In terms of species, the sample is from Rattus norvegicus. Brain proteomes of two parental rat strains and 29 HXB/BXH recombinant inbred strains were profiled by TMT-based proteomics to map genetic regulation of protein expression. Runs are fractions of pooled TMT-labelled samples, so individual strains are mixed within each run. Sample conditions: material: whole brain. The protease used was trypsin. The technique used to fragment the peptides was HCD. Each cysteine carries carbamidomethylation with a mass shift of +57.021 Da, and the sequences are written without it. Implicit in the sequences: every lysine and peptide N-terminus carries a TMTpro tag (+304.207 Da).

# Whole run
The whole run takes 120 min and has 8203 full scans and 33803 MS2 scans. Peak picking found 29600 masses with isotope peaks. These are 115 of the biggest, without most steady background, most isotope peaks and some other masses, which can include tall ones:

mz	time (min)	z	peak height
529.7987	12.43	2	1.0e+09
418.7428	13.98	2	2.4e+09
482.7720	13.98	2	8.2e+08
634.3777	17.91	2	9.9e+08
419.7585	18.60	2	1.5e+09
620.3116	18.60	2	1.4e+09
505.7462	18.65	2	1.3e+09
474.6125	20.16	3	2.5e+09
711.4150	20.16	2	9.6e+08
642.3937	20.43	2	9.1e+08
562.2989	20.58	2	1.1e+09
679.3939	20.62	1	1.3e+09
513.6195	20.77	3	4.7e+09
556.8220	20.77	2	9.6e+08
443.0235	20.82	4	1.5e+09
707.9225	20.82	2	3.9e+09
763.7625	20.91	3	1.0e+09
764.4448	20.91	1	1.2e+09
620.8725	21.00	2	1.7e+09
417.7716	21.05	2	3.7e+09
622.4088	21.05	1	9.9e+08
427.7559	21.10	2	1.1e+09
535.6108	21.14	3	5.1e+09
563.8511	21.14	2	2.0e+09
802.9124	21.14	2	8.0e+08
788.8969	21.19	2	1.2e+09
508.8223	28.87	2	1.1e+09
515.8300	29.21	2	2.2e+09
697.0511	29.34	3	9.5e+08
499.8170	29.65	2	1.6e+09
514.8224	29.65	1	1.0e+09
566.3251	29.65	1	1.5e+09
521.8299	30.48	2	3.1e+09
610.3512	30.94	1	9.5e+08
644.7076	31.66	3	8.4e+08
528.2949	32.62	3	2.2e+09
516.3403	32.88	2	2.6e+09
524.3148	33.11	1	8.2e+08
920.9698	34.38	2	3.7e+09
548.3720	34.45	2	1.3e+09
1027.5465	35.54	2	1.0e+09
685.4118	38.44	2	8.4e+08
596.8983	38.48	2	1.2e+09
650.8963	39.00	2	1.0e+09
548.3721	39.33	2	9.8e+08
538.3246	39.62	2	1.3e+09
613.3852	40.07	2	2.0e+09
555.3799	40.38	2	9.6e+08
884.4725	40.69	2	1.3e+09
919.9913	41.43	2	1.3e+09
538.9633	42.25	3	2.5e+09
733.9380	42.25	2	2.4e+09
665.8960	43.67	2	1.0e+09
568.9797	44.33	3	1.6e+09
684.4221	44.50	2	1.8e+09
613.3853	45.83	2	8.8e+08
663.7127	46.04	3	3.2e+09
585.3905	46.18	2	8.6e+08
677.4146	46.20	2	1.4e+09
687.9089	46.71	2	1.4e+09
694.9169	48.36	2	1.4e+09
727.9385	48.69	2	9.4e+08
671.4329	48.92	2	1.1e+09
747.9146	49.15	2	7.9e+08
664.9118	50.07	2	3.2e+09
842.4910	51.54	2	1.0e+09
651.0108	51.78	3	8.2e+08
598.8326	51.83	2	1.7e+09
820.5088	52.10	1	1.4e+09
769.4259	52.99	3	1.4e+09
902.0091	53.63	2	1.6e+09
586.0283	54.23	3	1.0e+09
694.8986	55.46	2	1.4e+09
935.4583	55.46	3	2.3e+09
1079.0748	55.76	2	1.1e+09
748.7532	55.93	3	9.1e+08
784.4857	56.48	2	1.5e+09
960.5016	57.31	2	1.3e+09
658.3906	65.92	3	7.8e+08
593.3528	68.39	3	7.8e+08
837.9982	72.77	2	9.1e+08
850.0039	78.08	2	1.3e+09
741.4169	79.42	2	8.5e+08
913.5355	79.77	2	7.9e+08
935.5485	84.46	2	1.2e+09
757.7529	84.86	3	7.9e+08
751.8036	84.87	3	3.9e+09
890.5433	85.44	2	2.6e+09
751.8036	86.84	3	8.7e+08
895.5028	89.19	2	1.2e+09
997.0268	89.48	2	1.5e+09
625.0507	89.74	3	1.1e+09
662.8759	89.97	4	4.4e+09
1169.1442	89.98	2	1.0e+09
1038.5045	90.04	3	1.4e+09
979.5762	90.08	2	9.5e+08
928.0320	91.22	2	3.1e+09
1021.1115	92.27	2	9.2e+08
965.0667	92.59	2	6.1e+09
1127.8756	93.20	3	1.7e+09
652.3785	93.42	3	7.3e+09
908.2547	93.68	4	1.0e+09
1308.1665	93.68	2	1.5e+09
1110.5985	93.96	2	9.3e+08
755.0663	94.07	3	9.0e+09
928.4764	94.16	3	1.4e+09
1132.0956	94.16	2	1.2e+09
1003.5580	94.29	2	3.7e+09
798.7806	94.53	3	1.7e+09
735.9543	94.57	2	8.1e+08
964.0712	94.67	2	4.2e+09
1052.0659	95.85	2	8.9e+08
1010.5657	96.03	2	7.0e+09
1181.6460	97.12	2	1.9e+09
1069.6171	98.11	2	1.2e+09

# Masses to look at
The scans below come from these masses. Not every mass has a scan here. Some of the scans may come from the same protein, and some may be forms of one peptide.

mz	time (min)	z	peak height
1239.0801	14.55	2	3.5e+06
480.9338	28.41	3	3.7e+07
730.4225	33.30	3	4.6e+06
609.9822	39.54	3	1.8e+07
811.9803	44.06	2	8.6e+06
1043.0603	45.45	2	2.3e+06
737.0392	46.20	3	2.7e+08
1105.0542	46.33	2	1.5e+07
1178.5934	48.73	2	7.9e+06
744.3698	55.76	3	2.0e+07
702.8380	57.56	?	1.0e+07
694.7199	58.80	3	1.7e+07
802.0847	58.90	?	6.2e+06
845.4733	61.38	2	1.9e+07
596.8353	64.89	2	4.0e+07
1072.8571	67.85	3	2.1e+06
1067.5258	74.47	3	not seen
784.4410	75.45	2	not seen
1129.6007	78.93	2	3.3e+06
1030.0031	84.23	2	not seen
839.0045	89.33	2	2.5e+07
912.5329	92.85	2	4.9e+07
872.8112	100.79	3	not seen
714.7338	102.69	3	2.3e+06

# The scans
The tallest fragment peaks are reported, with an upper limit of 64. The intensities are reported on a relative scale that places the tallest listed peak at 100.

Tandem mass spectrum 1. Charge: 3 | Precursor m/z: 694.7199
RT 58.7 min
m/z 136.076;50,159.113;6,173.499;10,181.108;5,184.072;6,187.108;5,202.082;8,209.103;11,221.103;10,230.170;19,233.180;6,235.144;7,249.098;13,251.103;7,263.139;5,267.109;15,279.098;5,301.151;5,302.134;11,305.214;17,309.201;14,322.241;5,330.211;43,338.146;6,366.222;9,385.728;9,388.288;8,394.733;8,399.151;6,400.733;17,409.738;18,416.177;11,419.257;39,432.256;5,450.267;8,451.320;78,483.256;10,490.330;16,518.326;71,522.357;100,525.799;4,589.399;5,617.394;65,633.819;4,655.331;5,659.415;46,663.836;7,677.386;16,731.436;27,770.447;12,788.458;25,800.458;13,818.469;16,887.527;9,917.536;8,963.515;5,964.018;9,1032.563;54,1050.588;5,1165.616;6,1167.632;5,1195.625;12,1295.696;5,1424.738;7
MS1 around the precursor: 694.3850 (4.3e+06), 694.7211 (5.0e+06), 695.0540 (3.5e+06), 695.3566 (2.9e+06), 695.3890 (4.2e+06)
Labelled peaks: 451.320: y1 +K, 522.357: y2 +A, 659.415: y3 +H, 330.211: y3++, 788.458: y4 +E, 394.733: y4++, 887.527: y5 +V, 1050.588: y6 +Y, 525.799: y6++, 1165.616: y7 +D, 419.257: b1 +N, 518.326: b2 +V, 617.394: b3 +V, 731.436: b4 +N, 818.469: b5 +S, 917.536: b6 +V, 1032.563: b7 +D, 1195.625: b8 +Y, 770.447: y4-H2O, 385.728: y4-H2O++, 800.458: b5-H2O, 490.330: a2, 589.399: a3, 1167.632: a8, 159.113: int SV-CO, 181.108: int HA-CO, 184.072: int NS-H2O, 187.108: int SV, 202.082: int NS, 209.103: int HA, 235.144: int YV-CO, 249.098: int EH-H2O, 251.103: int DY-CO, 263.139: int YV, 267.109: int EH, 279.098: int DY, 301.151: int VNS, 302.134: int SVD, 338.146: int EHA, 416.177: int NSVD, 136.076: imm. Y, 305.214: intact tag
First choice: NVVNSVDYVEHAK
Confidence in the match: 0.99

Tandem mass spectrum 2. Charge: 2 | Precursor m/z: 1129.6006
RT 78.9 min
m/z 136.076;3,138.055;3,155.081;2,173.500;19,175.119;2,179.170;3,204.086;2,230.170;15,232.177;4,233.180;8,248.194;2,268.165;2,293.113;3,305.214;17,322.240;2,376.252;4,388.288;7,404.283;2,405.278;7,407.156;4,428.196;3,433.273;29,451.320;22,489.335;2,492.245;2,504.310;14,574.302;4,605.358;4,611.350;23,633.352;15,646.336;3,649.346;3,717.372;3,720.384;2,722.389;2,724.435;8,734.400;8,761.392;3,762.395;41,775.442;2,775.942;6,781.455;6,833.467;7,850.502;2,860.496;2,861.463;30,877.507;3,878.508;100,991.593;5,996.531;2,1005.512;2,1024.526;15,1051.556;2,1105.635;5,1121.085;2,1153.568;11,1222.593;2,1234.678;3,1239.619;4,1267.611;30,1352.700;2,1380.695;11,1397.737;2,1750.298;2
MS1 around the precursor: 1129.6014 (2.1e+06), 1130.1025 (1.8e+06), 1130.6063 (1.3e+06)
Labelled peaks: 451.320: y1 +K, 611.350: y2 +C, 724.435: y3 +L, 781.455: y4 +G, 878.508: y5 +P, 991.593: y6 +I, 1105.635: y7 +N, 1234.678: y8 +E, 1397.737: y9 +Y, 433.273: b1 +Q, 504.310: b2 +A, 633.352: b3 +E, 762.395: b4 +E, 861.463: b5 +V, 1024.526: b6 +Y, 1153.568: b7 +E, 1267.611: b8 +N, 1380.695: b9 +I, 405.278: a1, 605.358: a3, 734.400: a4, 833.467: a5, 996.531: a6, 1239.619: a8, 1352.700: a9, 1121.085: prec-NH3++, 155.081: int PG, 268.165: int IPG, 293.113: int YE, 407.156: int YEN, 428.196: int PGLC, 136.076: imm. Y, 305.214: intact tag
First choice: QAEEVYENIPGLCK
Confidence in the match: 0.99

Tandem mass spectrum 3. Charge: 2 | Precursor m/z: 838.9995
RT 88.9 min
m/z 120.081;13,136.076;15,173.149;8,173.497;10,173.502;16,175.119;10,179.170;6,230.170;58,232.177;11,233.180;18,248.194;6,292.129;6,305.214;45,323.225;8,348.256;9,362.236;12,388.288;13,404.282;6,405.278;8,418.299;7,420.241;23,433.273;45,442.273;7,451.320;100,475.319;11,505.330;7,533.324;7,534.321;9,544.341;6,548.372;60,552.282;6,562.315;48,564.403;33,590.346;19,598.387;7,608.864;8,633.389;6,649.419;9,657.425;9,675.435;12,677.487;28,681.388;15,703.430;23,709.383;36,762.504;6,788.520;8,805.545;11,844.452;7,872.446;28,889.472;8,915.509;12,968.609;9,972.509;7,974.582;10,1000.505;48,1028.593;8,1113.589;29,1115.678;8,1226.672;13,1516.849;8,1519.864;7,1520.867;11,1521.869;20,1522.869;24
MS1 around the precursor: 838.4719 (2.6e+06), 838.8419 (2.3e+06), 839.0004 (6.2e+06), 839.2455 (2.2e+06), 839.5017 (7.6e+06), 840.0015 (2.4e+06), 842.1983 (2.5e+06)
Labelled peaks: 451.320: y1 +K, 564.403: y2 +L, 677.487: y3 +L, 805.545: y4 +Q, 968.609: y5 +Y, 1115.678: y6 +F, 433.273: b1 +Q, 562.315: b2 +E, 709.383: b3 +F, 872.446: b4 +Y, 1000.505: b5 +Q, 1113.589: b6 +L, 1226.672: b7 +L, 788.520: y4-NH3, 405.278: a1, 534.321: a2, 681.388: a3, 844.452: a4, 972.509: a5, 292.129: int YQ, 552.282: int FYQL, 120.081: imm. F, 136.076: imm. Y, 305.214: intact tag
First choice: QEFYQLLK
Confidence in the match: 0.99

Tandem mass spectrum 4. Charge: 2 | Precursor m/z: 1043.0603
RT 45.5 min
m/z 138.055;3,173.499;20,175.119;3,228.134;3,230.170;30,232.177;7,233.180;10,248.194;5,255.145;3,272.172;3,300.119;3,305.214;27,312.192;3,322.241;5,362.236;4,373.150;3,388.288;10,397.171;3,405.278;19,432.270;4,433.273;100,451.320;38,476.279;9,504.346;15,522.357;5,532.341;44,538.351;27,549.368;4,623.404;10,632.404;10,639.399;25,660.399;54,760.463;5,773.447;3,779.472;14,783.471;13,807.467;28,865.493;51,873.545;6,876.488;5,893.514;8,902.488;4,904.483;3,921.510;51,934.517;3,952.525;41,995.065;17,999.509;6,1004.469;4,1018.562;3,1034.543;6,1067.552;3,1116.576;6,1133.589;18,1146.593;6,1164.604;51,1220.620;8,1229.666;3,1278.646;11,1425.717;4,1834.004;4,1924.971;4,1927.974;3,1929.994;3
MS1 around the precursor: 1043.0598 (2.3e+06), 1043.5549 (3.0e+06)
Labelled peaks: 451.320: y1 +K, 538.351: y2 +S, 639.399: y3 +T, 865.493: y5 +PE, 952.525: y6 +S, 1067.552: y7 +D, 1164.604: y8 +P, 1278.646: y9 +N, 1425.717: y10 +F, 433.273: b1 +Q, 532.341: b2 +V, 660.399: b3 +Q, 807.467: b4 +F, 921.510: b5 +N, 1018.562: b6 +P, 1133.589: b7 +D, 1220.620: b8 +S, 934.517: y6-H2O, 1146.593: y8-H2O, 904.483: b5-NH3, 405.278: a1, 504.346: a2, 632.404: a3, 779.472: a4, 893.514: a5, 1034.543: prec-NH3++, 228.134: int VQ, 300.119: int PDS, 397.171: int PDSP, 305.214: intact tag
First choice: QVQFNPDSPETSK
Confidence in the match: 0.99

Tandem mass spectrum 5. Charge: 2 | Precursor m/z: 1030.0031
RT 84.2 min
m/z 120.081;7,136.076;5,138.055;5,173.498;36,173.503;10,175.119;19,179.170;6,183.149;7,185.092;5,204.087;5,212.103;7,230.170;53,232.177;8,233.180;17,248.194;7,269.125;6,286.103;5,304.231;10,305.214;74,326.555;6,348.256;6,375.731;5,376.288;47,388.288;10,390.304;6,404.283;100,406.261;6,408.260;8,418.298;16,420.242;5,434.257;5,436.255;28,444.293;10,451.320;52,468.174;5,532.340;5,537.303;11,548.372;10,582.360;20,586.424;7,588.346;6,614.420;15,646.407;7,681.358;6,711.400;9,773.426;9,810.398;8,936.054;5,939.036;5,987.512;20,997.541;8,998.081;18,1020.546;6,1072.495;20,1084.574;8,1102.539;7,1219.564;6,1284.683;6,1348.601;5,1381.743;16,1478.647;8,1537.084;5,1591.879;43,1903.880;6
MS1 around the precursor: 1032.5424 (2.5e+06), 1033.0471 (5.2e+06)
Labelled peaks: 451.320: y1 +K, 582.360: y2 +M, 711.400: y3 +E, 987.512: y5 +FE, 1102.539: y6 +D, 436.255: b1 +M, 537.303: b2 +T, 681.358: b4 +GS, 810.398: b5 +E, 1072.495: b7 +FD, 1219.564: b8 +F, 1348.601: b9 +E, 408.260: a1, 120.081: imm. F, 305.214: intact tag
First choice: MTGSEFDFEEMK
Confidence in the match: 0.99

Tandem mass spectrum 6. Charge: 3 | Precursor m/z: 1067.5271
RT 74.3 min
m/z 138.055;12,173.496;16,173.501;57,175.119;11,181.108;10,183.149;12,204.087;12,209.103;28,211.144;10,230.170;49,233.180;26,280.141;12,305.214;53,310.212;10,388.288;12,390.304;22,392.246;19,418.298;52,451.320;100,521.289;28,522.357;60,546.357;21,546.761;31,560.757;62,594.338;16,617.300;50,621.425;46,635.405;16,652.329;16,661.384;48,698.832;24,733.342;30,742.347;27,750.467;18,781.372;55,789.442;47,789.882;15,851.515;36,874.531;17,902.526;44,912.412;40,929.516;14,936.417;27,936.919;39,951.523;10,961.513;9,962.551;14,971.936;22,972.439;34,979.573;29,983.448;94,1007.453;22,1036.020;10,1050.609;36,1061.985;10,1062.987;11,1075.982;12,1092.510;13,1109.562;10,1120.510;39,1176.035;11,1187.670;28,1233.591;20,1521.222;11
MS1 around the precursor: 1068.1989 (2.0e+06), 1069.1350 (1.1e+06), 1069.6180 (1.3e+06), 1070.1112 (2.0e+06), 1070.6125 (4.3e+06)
Labelled peaks: 451.320: y1 +K, 522.357: y2 +A, 621.425: y3 +V, 750.467: y4 +E, 851.515: y5 +T, 979.573: y6 +Q, 1050.609: y7 +A, 1187.670: y8 +H, 594.338: y8++, 1109.562: y17++, 392.246: b1 +S, 521.289: b2 +E, 652.329: b3 +M, 781.372: b4 +E, 912.412: b5 +M, 983.448: b6 +A, 1120.510: b7 +H, 560.757: b7++, 1233.591: b8 +L, 617.300: b8++, 698.832: b9++ +Y, 742.347: b10++ +S, 936.417: b13++ +LCD, 971.936: b14++ +A, 1007.453: b15++ +A, 1075.982: b16++ +H, 962.551: y6-NH3, 733.342: b10-H2O++, 789.882: b11-H2O++, 1092.510: a7, 181.108: int AH-CO, 209.103: int AH, 280.141: int AAH, 305.214: intact tag, 936.919: b13++ iso1, 972.439: b14++ iso1
First choice: SEMEMAHLYSLCDAAHAQTEVAK
Confidence in the match: 0.99

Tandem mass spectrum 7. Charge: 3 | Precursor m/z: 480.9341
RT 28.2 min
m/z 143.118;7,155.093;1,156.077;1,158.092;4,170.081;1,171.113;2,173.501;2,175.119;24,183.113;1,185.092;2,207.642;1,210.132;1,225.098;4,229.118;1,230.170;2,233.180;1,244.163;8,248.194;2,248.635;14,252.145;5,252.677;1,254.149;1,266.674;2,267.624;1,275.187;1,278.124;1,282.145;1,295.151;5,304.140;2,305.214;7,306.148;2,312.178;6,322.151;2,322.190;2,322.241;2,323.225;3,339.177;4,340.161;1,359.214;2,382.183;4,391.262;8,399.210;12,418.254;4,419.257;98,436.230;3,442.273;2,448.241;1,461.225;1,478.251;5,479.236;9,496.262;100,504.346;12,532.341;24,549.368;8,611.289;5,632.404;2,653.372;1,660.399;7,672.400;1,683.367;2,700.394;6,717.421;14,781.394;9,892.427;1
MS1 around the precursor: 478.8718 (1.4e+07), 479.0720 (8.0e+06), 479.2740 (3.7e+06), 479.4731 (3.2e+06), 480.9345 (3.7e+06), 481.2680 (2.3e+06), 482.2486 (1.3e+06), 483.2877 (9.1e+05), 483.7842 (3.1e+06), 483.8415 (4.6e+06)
Labelled peaks: 175.119: y1 +R, 312.178: y2 +H, 399.210: y3 +S, 496.262: y4 +P, 248.635: y4++, 611.289: y5 +D, 306.148: y5++, 781.394: y7 +GL, 419.257: b1 +N, 532.341: b2 +L, 660.399: b3 +Q, 717.421: b4 +G, 158.092: y1-NH3, 295.151: y2-NH3, 382.183: y3-NH3, 478.251: y4-H2O, 479.236: y4-NH3, 892.427: y8-NH3, 700.394: b4-NH3, 391.262: a1, 504.346: a2, 632.404: a3, 143.118: int GL-CO, 171.113: int GL, 185.092: int PS, 225.098: int SH, 229.118: int LD, 304.140: int PSH-H2O, 322.151: int PSH, 305.214: intact tag
First choice: NLQGLDPSHR
Confidence in the match: 0.99

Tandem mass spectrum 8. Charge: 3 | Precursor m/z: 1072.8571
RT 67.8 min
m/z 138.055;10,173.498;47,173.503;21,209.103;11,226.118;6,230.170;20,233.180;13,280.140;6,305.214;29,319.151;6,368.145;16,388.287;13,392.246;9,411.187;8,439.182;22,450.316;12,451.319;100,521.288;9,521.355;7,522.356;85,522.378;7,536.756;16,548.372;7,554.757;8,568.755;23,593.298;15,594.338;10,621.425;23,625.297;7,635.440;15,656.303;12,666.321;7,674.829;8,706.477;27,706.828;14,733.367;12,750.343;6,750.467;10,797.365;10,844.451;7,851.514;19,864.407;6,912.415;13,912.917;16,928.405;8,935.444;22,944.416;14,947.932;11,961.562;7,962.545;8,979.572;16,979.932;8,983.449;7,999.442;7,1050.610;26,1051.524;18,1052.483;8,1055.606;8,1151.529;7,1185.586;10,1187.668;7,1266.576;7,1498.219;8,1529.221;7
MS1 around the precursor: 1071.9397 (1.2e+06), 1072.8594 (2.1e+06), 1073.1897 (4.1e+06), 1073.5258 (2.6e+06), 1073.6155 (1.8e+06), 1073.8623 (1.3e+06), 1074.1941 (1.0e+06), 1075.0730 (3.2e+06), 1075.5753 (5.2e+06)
Relative to scan 6, the neutral mass is about 15.99 Da heavier. The peaks in common include that scan's y2, y3, y4, y5, y6, y7, y8 and y8++. Moved by the same mass, divided by the ion's charge: that scan's b4 to 797.365, b5 to 928.405, b6 to 999.442, b7++ to 568.755, b8++ to 625.297.
Labelled peaks: 451.319: y1 +K, 522.356: y2 +A, 621.425: y3 +V, 750.467: y4 +E, 851.514: y5 +T, 979.572: y6 +Q, 1050.610: y7 +A, 1187.668: y8 +H, 594.338: y8++, 392.246: b1 +S, 521.288: b2 +E, 797.365: b4 +M[Oxidation]E, 928.405: b5 +M, 999.442: b6 +A, 568.755: b7++ +H, 625.297: b8++ +L, 706.828: b9++ +Y, 750.343: b10++ +S, 944.416: b13++ +LCD, 979.932: b14++ +A, 961.562: y6-H2O, 962.545: y6-NH3, 733.367: b4-CH4SO, 864.407: b5-CH4SO, 935.444: b6-CH4SO, 1185.586: b8-CH4SO, 1051.524: prec-CH4SO+++, 209.103: int AH, 280.140: int AAH, 305.214: intact tag
First choice: SEM[Oxidation]EMAHLYSLCDAAHAQTEVAK
Confidence in the match: 0.95

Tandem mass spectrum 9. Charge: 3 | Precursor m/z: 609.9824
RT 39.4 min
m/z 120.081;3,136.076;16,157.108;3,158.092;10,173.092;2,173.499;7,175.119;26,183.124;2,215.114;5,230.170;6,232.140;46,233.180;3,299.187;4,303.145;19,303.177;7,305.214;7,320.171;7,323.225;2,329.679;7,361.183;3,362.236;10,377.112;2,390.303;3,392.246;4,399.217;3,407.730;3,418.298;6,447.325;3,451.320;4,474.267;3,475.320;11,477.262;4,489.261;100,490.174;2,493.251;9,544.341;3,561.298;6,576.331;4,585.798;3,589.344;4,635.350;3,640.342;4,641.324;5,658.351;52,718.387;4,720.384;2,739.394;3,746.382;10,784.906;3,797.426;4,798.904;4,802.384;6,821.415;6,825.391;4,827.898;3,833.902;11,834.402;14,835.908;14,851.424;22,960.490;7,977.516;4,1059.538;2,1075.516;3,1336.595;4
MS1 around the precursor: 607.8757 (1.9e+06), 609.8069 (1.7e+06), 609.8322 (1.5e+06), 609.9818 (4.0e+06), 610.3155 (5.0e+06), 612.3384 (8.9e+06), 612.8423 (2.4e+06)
Labelled peaks: 175.119: y1 +R, 232.140: y2 +G, 361.183: y3 +E, 474.267: y4 +L, 561.298: y5 +S, 658.351: y6 +P, 329.679: y6++, 407.730: y7++ +R, 977.516: y8 +Y, 489.261: y8++, 362.236: b1 +G, 475.320: b2 +L, 635.350: b3 +C, 851.424: b5 +TD, 585.798: b7++ +YR, 798.904: b11++, 157.108: y1-H2O, 158.092: y1-NH3, 215.114: y2-NH3, 640.342: y6-H2O, 641.324: y6-NH3, 797.426: y7-NH3, 399.217: y7-NH3++, 960.490: y8-NH3, 1075.516: y9-NH3, 1336.595: y11-NH3, 718.387: b4-H2O, 447.325: a2, 320.171: int YR, 377.112: int CTD, 136.076: imm. Y, 305.214: intact tag
First choice: GLCTDYRPSLEGR
Confidence in the match: 0.99

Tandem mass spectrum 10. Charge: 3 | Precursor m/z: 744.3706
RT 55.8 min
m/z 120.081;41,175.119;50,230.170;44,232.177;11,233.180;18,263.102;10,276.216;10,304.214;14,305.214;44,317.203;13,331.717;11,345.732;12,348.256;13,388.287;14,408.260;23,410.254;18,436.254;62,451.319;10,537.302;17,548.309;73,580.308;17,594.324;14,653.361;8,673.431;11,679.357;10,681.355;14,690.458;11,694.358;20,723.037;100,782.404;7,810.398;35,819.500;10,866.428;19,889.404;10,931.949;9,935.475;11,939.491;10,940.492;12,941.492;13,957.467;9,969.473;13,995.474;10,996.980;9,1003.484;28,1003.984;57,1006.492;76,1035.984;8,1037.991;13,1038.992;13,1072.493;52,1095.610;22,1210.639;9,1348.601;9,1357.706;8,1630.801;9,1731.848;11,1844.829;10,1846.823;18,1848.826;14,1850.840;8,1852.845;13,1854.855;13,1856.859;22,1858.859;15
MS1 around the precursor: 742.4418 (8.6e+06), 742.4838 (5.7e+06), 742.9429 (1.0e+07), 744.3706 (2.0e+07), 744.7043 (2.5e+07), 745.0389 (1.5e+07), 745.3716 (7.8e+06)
Compared with scan 5, this peptide measures about 172.10 Da heavier. Shared peaks include that scan's b1, b2, b4, b5, b7 and b9.
Labelled peaks: 175.119: y1 +R, 304.214: y2++ +K, 580.308: y6++, 436.254: b1 +M, 537.302: b2 +T, 594.324: b3 +G, 681.355: b4 +S, 810.398: b5 +E, 957.467: b6 +F, 1072.493: b7 +D, 1348.601: b9 +FE, 690.458: y3-CH4SO, 819.500: y4-CH4SO, 1095.610: y6-CH4SO, 548.309: y6-CH4SO++, 1210.639: y7-CH4SO, 1357.706: y8-CH4SO, 1630.801: y11-CH4SO, 1731.848: y12-CH4SO, 408.260: a1, 653.361: a4, 782.404: a5, 723.037: prec-CH4SO+++, 120.081: imm. F, 305.214: intact tag
First choice: MTGSEFDFEEM[Oxidation]KR
Confidence in the match: 0.99

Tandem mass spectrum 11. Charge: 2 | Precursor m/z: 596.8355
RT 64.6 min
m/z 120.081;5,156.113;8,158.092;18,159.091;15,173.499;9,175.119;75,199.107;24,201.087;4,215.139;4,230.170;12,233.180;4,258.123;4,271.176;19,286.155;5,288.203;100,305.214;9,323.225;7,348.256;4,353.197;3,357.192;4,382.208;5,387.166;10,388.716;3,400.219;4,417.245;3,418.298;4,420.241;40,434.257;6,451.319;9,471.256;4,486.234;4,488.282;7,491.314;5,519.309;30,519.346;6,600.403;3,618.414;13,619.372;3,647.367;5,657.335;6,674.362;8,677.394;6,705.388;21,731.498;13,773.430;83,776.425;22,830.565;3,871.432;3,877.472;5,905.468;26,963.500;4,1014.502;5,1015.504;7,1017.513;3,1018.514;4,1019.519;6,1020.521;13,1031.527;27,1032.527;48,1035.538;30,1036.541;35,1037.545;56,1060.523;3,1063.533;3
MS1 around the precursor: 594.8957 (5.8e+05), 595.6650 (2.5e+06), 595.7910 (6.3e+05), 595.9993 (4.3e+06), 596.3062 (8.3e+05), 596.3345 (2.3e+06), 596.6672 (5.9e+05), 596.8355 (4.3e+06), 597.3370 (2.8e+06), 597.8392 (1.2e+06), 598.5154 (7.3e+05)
Labelled peaks: 175.119: y1 +R, 288.203: y2 +L, 417.245: y3 +E, 488.282: y4 +A, 674.362: y5 +W, 773.430: y6 +V, 420.241: b1 +D, 519.309: b2 +V, 705.388: b3 +W, 776.425: b4 +A, 905.468: b5 +E, 158.092: y1-NH3, 271.176: y2-NH3, 400.219: y3-NH3, 471.256: y4-NH3, 657.335: y5-NH3, 491.314: a2, 677.394: a3, 877.472: a5, 201.087: int AE, 258.123: int WA, 286.155: int VW, 357.192: int VWA, 387.166: int WAE, 486.234: int VWAE, 159.091: imm. W, 305.214: intact tag
First choice: DVWAELR
Confidence in the match: 0.90

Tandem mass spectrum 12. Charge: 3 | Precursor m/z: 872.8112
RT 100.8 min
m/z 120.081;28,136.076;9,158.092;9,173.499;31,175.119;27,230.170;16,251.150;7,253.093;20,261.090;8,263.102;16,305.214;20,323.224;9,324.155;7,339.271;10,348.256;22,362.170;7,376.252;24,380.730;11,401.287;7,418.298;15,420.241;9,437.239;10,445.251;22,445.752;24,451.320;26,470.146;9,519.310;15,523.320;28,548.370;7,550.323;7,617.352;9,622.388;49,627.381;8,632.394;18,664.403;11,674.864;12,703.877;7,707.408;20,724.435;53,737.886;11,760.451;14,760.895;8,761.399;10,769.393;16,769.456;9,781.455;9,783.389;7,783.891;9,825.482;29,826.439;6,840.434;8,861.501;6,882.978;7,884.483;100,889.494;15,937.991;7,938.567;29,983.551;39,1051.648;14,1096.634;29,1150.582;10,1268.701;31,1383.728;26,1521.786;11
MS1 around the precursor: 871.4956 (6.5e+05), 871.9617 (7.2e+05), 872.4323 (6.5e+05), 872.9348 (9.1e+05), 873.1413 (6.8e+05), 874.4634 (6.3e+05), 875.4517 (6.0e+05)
Labelled peaks: 175.119: y1 +R, 401.287: y3 +LL, 627.381: y5 +PE, 724.435: y6 +P, 825.482: y7 +T, 938.567: y8 +I, 1051.648: y9 +L, 1268.701: y11 +GC, 1383.728: y12 +D, 760.895: y13++ +H, 376.252: b1 +A, 523.320: b2 +F, 622.388: b3 +V, 769.456: b4 +F, 884.483: b5 +D, 983.551: b6 +V, 1096.634: b7 +L, 617.352: b8++ +H, 674.864: b9++ +D, 783.389: b11++ +GC, 158.092: y1-NH3, 707.408: y6-NH3, 937.991: b14-H2O++, 348.256: a1, 251.150: int LH, 253.093: int HD, 263.102: int FD, 324.155: int PPE, 362.170: int VFD, 437.239: int PPEL, 470.146: int HDGC, 550.323: int PPELL, 120.081: imm. F, 305.214: intact tag, 761.399: y13++ iso1, 783.891: b11++ iso1
First choice: AFVFDVLHDGCLITPPELLR
Confidence in the match: 0.99

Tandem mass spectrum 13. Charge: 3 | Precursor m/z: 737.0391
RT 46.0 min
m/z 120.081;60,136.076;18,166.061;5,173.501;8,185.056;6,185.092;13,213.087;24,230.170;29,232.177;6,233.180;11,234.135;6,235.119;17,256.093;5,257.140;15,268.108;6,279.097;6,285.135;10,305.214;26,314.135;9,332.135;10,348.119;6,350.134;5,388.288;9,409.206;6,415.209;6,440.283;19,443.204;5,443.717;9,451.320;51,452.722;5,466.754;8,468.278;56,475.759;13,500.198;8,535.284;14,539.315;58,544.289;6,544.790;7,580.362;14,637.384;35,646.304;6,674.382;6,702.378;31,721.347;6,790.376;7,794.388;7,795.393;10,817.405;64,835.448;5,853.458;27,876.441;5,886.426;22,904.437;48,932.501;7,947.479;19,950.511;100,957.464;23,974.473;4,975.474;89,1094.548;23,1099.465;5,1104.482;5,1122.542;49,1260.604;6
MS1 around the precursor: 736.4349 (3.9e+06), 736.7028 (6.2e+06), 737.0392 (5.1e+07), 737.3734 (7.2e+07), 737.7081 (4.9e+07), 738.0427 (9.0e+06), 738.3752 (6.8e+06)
Labelled peaks: 451.320: y1 +K, 580.362: y2 +E, 637.384: y3 +G, 853.458: y5 +DT, 950.511: y6 +P, 475.759: y6++, 544.289: y7++ +H, 468.278: b1 +Y, 539.315: b2 +A, 702.378: b3 +Y, 817.405: b4 +D, 904.437: b5 +S, 975.474: b6 +A, 1122.542: b7 +F, 835.448: y5-H2O, 932.501: y6-H2O, 466.754: y6-H2O++, 535.284: y7-H2O++, 886.426: b5-H2O, 957.464: b6-H2O, 440.283: a1, 674.382: a3, 876.441: a5, 947.479: a6, 1094.548: a7, 185.092: int PD-CO, 213.087: int PD, 235.119: int HP, 257.140: int FH-CO, 279.097: int YD, 285.135: int FH, 314.135: int PDT, 350.134: int AYD, 443.204: int SAFH, 500.198: int PDTGE, 120.081: imm. F, 136.076: imm. Y, 305.214: intact tag, 544.790: y7++ iso1
First choice: YAYDSAFHPDTGEK
Confidence in the match: 0.99

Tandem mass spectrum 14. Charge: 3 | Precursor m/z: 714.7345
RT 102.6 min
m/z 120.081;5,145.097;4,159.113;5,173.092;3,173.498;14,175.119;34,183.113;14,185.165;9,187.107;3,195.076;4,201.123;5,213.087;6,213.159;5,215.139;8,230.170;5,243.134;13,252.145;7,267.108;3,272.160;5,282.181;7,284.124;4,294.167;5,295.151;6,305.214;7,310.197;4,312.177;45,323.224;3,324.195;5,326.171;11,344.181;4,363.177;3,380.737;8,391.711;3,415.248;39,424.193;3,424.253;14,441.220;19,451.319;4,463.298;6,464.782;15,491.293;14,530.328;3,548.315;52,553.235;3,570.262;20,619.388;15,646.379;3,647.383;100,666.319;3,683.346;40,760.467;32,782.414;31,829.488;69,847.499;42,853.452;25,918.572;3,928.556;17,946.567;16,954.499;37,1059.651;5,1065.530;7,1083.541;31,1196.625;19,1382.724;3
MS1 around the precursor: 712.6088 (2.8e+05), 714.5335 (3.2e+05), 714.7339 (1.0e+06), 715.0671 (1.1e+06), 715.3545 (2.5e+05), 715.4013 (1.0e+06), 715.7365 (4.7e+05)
Labelled peaks: 175.119: y1 +R, 312.177: y2 +H, 441.220: y3 +E, 570.262: y4 +E, 683.346: y5 +L, 782.414: y6 +V, 391.711: y6++, 853.452: y7 +A, 954.499: y8 +T, 1083.541: y9 +E, 1196.625: y10 +L, 1382.724: y12 +SV, 491.293: b1 +W, 548.315: b2 +G, 647.383: b3 +V, 760.467: b4 +L, 847.499: b5 +S, 946.567: b6 +V, 1059.651: b7 +L, 294.167: y2-H2O, 295.151: y2-NH3, 424.193: y3-NH3, 553.235: y4-NH3, 666.319: y5-NH3, 1065.530: y9-H2O, 829.488: b5-H2O, 928.556: b6-H2O, 463.298: a1, 619.388: a3, 918.572: a6, 145.097: int TA-CO, 159.113: int SV-CO, 173.092: int TA, 183.113: int LS-H2O, 185.165: int VL-CO, 187.107: int SV, 201.123: int LS, 213.159: int VL, 215.139: int LE-CO, 243.134: int LE, 267.108: int EH, 272.160: int TAV, 326.171: int LET-H2O, 344.181: int LET, 305.214: intact tag
First choice: WGVLSVLETAVLEEHR
Confidence in the match: 0.99

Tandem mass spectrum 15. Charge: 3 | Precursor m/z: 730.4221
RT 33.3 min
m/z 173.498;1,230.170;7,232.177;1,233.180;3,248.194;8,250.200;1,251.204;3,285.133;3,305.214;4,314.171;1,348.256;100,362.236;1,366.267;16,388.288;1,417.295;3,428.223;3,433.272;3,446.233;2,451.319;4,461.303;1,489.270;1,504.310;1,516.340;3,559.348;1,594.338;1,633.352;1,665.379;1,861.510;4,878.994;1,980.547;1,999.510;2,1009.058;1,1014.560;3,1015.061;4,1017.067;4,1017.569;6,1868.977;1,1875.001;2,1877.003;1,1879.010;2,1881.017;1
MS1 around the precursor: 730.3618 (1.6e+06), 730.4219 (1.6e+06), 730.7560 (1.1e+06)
Labelled peaks: 451.319: y1 +K, 861.510: y5, 878.994: y13++, 433.272: b1 +Q, 504.310: b2 +A, 633.352: b3 +E, 305.214: intact tag
First choice: QAESERPILPANQK
Confidence in the match: 0.90

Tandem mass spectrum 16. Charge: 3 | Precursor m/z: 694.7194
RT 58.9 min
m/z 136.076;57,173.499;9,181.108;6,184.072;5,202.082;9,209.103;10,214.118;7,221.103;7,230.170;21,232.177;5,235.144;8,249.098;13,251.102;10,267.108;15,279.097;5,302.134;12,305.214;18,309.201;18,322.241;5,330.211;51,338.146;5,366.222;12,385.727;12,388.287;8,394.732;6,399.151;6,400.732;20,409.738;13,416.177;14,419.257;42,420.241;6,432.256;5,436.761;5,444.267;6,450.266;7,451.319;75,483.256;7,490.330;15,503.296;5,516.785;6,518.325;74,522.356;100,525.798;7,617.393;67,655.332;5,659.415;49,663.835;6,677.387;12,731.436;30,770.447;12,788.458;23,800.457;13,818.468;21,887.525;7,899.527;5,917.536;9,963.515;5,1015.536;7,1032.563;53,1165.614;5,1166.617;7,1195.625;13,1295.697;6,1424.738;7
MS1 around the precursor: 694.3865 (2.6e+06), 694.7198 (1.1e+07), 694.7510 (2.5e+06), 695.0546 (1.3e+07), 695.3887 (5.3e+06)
Same precursor as scan 1 and at about the same time. Recurring here: scan 1's y2, y3, y3++, y4, y4++, y5, y6++ and y7.
Labelled peaks: 451.319: y1 +K, 522.356: y2 +A, 659.415: y3 +H, 330.211: y3++, 788.458: y4 +E, 394.732: y4++, 887.525: y5 +V, 444.267: y5++, 525.798: y6++ +Y, 1165.614: y7 +D, 419.257: b1 +N, 518.325: b2 +V, 617.393: b3 +V, 731.436: b4 +N, 818.468: b5 +S, 917.536: b6 +V, 1032.563: b7 +D, 1195.625: b8 +Y, 770.447: y4-H2O, 385.727: y4-H2O++, 800.457: b5-H2O, 899.527: b6-H2O, 1015.536: b7-NH3, 490.330: a2, 181.108: int HA-CO, 184.072: int NS-H2O, 202.082: int NS, 209.103: int HA, 214.118: int VN, 249.098: int EH-H2O, 251.102: int DY-CO, 267.108: int EH, 279.097: int DY, 302.134: int SVD, 338.146: int EHA, 416.177: int NSVD, 136.076: imm. Y, 305.214: intact tag, 1166.617: y7 iso1
First choice: NVVNSVDYVEHAK
Confidence in the match: 0.99

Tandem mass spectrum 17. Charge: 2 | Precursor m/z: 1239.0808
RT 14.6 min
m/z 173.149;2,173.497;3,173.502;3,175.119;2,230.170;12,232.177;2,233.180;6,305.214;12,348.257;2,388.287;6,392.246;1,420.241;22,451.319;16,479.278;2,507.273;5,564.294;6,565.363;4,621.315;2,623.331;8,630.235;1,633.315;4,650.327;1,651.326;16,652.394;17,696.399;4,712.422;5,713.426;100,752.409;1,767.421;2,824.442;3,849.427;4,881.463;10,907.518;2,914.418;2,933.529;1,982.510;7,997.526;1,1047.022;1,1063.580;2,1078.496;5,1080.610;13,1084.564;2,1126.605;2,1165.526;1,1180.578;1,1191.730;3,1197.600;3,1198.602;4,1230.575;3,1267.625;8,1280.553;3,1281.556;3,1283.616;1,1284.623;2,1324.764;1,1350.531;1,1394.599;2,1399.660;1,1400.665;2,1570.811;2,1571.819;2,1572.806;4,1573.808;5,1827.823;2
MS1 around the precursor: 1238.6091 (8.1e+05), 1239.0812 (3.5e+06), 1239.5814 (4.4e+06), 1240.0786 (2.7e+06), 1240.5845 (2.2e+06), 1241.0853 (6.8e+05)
Labelled peaks: 451.319: y1 +K, 565.363: y2 +N, 652.394: y3 +S, 767.421: y4 +D, 824.442: y5 +G, 881.463: y6 +G, 982.510: y7 +T, 1197.600: y9 +NT, 1399.660: y11 +SD, 420.241: b1 +D, 507.273: b2 +S, 564.294: b3 +G, 651.326: b4 +S, 849.427: b6 +PT, 1078.496: b9 +GGD, 1165.526: b10 +S, 1280.553: b11 +D, 1394.599: b12 +N, 1180.578: y9-NH3, 633.315: b4-H2O, 392.246: a1, 479.278: a2, 623.331: a4, 1230.575: prec-NH3++, 305.214: intact tag, 1198.602: y9 iso1, 1281.556: b11 iso1, 1400.665: y11 iso1
First choice: DSGSPTGGDSDNTTGGDSNK
Confidence in the match: 0.99

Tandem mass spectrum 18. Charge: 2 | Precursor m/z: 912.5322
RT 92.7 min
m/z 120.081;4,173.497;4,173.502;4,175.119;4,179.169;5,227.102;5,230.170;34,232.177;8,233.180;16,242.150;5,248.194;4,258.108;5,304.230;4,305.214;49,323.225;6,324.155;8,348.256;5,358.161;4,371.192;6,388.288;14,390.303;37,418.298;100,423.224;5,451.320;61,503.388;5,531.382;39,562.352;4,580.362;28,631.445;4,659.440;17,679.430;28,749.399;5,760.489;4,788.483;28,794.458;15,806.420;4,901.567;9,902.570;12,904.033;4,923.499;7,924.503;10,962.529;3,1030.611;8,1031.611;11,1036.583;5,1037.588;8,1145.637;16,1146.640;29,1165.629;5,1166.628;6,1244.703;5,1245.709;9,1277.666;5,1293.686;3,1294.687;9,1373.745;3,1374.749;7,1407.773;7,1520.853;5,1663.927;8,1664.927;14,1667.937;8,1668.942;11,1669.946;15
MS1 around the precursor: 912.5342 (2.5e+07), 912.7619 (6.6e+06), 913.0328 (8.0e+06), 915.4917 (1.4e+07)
Labelled peaks: 451.320: y1 +K, 580.362: y2 +E, 679.430: y3 +V, 794.458: y4 +D, 923.499: y5 +E, 1036.583: y6 +L, 1165.629: y7 +E, 1293.686: y8 +Q, 418.298: b1 +L, 531.382: b2 +I, 659.440: b3 +Q, 788.483: b4 +E, 901.567: b5 +L, 1030.611: b6 +E, 1145.637: b7 +D, 1244.703: b8 +V, 1373.745: b9 +E, 562.352: y2-H2O, 390.303: a1, 503.388: a2, 631.445: a3, 760.489: a4, 242.150: int IQ, 258.108: int QE, 358.161: int LED, 371.192: int IQE, 305.214: intact tag, 1166.628: y7 iso1
First choice: LIQELEDVEK
Confidence in the match: 0.99

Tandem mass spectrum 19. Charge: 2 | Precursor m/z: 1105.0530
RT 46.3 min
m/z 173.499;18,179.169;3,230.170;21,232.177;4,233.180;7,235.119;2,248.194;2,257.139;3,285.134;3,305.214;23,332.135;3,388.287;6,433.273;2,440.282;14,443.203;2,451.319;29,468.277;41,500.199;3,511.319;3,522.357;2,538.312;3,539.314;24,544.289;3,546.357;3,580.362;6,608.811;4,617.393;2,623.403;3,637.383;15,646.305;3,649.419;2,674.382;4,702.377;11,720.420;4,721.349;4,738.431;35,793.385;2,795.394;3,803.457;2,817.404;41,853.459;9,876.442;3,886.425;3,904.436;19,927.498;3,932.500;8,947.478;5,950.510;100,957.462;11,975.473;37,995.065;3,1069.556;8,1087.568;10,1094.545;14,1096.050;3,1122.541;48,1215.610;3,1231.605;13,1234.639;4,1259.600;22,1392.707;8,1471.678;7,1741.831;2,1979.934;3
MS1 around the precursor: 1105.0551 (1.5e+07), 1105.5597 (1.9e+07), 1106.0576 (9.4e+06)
Same neutral mass as scan 13, in a different charge state and at about the same time. Recurring here: that scan's b6, b7, y1, y2, y3, y5, y6 and y7++.
Labelled peaks: 451.319: y1 +K, 580.362: y2 +E, 637.383: y3 +G, 738.431: y4 +T, 853.459: y5 +D, 950.510: y6 +P, 1087.568: y7 +H, 544.289: y7++, 1234.639: y8 +F, 1392.707: y10 +SA, 1741.831: y13 +AYD, 468.277: b1 +Y, 539.314: b2 +A, 702.377: b3 +Y, 817.404: b4 +D, 904.436: b5 +S, 975.473: b6 +A, 1122.541: b7 +F, 1259.600: b8 +H, 1471.678: b10 +PD, 720.420: y4-H2O, 932.500: y6-H2O, 1069.556: y7-H2O, 608.811: y8-H2O++, 886.425: b5-H2O, 957.462: b6-H2O, 440.282: a1, 511.319: a2, 674.382: a3, 876.442: a5, 947.478: a6, 1094.545: a7, 1231.605: a8, 1096.050: prec-H2O++, 235.119: int HP, 257.139: int FH-CO, 285.134: int FH, 443.203: int SAFH, 500.199: int PDTGE, 305.214: intact tag
First choice: YAYDSAFHPDTGEK
Confidence in the match: 0.99

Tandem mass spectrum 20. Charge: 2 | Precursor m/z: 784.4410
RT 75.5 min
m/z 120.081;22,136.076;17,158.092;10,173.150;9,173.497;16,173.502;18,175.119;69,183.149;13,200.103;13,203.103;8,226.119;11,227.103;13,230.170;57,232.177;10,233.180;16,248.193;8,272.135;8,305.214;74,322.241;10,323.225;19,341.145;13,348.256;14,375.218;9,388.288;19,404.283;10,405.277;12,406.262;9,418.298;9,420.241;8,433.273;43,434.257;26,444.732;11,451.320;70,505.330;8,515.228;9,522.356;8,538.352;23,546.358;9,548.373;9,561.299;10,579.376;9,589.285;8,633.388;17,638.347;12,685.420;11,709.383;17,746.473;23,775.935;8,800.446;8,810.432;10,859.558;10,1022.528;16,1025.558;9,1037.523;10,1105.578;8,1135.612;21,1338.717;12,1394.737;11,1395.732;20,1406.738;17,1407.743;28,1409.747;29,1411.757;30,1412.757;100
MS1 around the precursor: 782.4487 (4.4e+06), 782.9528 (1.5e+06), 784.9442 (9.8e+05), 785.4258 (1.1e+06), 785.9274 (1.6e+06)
Labelled peaks: 175.119: y1 +R, 1022.528: y9, 1135.612: y10 +L, 433.273: b1 +Q, 546.358: b2 +L, 633.388: b3 +S, 746.473: b4 +L, 859.558: b5 +L, 158.092: y1-NH3, 272.135: y2-NH3, 405.277: a1, 775.935: prec-NH3++, 305.214: intact tag
First choice: QLSLLTTMSNR
Confidence in the match: 0.99

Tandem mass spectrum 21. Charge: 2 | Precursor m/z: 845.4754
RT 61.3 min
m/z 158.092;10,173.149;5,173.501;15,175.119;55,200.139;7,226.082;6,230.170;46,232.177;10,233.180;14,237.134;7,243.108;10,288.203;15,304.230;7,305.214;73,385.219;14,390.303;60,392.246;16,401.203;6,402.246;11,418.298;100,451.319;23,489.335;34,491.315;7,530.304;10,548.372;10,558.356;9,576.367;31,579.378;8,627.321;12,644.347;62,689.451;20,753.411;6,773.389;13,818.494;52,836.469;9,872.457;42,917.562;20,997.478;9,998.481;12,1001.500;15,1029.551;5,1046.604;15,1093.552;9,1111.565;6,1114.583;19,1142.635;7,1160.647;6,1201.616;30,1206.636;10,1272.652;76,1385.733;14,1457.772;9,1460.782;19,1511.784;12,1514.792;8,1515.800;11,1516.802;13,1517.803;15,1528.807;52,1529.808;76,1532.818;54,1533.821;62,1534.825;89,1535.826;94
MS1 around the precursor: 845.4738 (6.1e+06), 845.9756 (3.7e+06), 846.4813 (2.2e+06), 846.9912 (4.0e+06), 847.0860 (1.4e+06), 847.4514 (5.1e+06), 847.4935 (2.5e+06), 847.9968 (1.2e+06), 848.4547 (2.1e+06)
Labelled peaks: 175.119: y1 +R, 288.203: y2 +L, 402.246: y3 +N, 530.304: y4 +Q, 644.347: y5 +N, 773.389: y6 +E, 872.457: y7 +V, 1001.500: y8 +E, 1114.583: y9 +L, 1201.616: y10 +S, 1272.652: y11 +A, 418.298: b1 +I, 489.335: b2 +A, 576.367: b3 +S, 689.451: b4 +L, 818.494: b5 +E, 917.562: b6 +V, 1046.604: b7 +E, 1160.647: b8 +N, 158.092: y1-NH3, 385.219: y3-NH3, 627.321: y5-NH3, 558.356: b3-H2O, 1142.635: b8-H2O, 1385.733: b10-NH3, 390.303: a1, 548.372: a3, 836.469: prec-H2O++, 243.108: int NQ, 401.203: int ASLE, 305.214: intact tag
First choice: IASLEVENQNLR
Confidence in the match: 0.99

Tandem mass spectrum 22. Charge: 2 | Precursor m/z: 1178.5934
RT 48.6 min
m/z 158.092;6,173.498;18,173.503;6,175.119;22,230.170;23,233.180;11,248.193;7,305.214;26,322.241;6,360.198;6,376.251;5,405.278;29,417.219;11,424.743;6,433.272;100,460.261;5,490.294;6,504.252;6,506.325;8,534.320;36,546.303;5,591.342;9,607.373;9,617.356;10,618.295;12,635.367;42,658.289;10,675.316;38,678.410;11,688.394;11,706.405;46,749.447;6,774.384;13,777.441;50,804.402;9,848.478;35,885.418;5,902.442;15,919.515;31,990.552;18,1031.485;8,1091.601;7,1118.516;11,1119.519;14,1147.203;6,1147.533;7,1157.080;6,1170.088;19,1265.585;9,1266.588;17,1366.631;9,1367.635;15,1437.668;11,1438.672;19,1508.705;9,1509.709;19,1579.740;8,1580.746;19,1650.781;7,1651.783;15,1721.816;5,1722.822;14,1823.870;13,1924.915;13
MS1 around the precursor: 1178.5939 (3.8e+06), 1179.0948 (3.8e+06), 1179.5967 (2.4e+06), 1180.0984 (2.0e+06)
Labelled peaks: 175.119: y1 +R, 360.198: y4 +GAG, 417.219: y5 +G, 504.252: y6 +S, 618.295: y8 +GG, 675.316: y9 +G, 774.384: y10 +V, 902.442: y11 +Q, 1031.485: y12 +E, 1118.516: y13 +S, 1265.585: y14 +F, 1366.631: y15 +T, 1437.668: y16 +A, 1508.705: y17 +A, 1579.740: y18 +A, 1650.781: y19 +A, 1721.816: y20 +A, 433.272: b1 +Q, 534.320: b2 +T, 635.367: b3 +T, 706.405: b4 +A, 777.441: b5 +A, 848.478: b6 +A, 919.515: b7 +A, 990.552: b8 +A, 1091.601: b9 +T, 158.092: y1-NH3, 658.289: y9-NH3, 885.418: y11-NH3, 617.356: b3-H2O, 688.394: b4-H2O, 405.278: a1, 506.325: a2, 607.373: a3, 678.410: a4, 749.447: a5, 1170.088: prec-NH3++, 305.214: intact tag, 1119.519: y13 iso1, 1367.635: y15 iso1
First choice: QTTAAAAATFSEQVGGGSGGAGR
Confidence in the match: 0.99

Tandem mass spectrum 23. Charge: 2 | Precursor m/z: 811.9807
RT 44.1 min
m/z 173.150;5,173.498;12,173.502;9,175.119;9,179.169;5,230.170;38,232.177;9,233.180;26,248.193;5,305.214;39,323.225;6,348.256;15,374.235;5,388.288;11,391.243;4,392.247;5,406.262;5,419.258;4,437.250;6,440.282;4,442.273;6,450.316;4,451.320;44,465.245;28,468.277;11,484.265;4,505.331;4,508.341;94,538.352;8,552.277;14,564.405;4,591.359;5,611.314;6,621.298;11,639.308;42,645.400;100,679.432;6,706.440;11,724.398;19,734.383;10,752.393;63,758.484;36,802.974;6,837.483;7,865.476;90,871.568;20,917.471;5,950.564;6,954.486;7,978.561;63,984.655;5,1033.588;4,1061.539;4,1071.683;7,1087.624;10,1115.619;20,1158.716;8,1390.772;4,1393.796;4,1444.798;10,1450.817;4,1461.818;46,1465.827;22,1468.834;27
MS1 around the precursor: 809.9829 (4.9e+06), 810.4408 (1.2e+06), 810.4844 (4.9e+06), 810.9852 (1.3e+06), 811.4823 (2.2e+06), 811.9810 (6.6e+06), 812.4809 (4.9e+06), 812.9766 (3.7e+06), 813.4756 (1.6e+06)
Labelled peaks: 451.320: y1 +K, 508.341: y2 +G, 645.400: y3 +H, 758.484: y4 +L, 871.568: y5 +L, 984.655: y6 +I, 1071.683: y7 +S, 1158.716: y8 +S, 465.245: b1 +C, 552.277: b2 +S, 639.308: b3 +S, 752.393: b4 +I, 865.476: b5 +L, 978.561: b6 +L, 1115.619: b7 +H, 621.298: b3-H2O, 734.383: b4-H2O, 437.250: a1, 611.314: a3, 724.398: a4, 837.483: a5, 950.564: a6, 1087.624: a7, 802.974: prec-H2O++, 305.214: intact tag
First choice: CSSILLHGK
Confidence in the match: 0.99

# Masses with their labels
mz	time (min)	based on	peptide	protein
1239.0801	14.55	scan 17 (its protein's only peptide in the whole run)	DSGSPTGGDSDNTTGGDSNK	Ttgn1 (rests on one peptide)
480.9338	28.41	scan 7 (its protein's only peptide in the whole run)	NLQGLDPSHR	Cck (rests on one peptide)
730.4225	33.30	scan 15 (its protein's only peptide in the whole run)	QAESERPILPANQK	Dgcr8 (rests on one peptide)
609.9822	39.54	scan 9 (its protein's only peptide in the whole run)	GLCTDYRPSLEGR	Vps11 (rests on one peptide)
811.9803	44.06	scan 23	CSSILLHGK	Atp1a1
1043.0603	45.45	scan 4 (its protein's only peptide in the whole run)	QVQFNPDSPETSK	Map3k2 (rests on one peptide)
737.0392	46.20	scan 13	YAYDSAFHPDTGEK	Sfxn1
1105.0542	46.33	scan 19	YAYDSAFHPDTGEK	Sfxn1
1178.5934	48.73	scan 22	QTTAAAAATFSEQVGGGSGGAGR	Syn1
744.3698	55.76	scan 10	MTGSEFDFEEM[Oxidation]KR	Gdi2
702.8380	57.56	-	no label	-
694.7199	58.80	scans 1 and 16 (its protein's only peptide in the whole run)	NVVNSVDYVEHAK	Stx2 (rests on one peptide)
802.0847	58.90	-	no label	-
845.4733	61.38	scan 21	IASLEVENQNLR	Eef1d (or a close relative)
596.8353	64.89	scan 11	DVWAELR	Cpt2
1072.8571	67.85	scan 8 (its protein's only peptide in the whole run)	SEM[Oxidation]EMAHLYSLCDAAHAQTEVAK	Tomm70 (rests on one peptide)
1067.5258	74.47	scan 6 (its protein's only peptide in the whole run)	SEMEMAHLYSLCDAAHAQTEVAK	Tomm70 (rests on one peptide)
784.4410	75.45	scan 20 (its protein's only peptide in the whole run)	QLSLLTTMSNR	Vitamin D-binding protein (A0A8I5ZW66) (rests on one peptide)
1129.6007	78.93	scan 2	QAEEVYENIPGLCK	Ranbp6
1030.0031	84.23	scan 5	MTGSEFDFEEMK	Gdi2
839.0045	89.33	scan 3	QEFYQLLK	Ranbp6
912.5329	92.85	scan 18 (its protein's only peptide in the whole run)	LIQELEDVEK	Becn1 (rests on one peptide)
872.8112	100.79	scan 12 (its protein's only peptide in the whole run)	AFVFDVLHDGCLITPPELLR	Crot (rests on one peptide)
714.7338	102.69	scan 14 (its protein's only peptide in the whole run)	WGVLSVLETAVLEEHR	Neu4 (rests on one peptide)

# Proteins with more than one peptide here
- Scans 2 and 3: 2 peptides of Ran-binding protein 6 (Ranbp6, D4A634). These scans cover residues 17-24 and 36-49 of its 1105 residues.
- Scans 5 and 10: 2 peptides of Rab GDP dissociation inhibitor beta (Gdi2, P50399). These scans cover residues 424-436 of its 445 residues.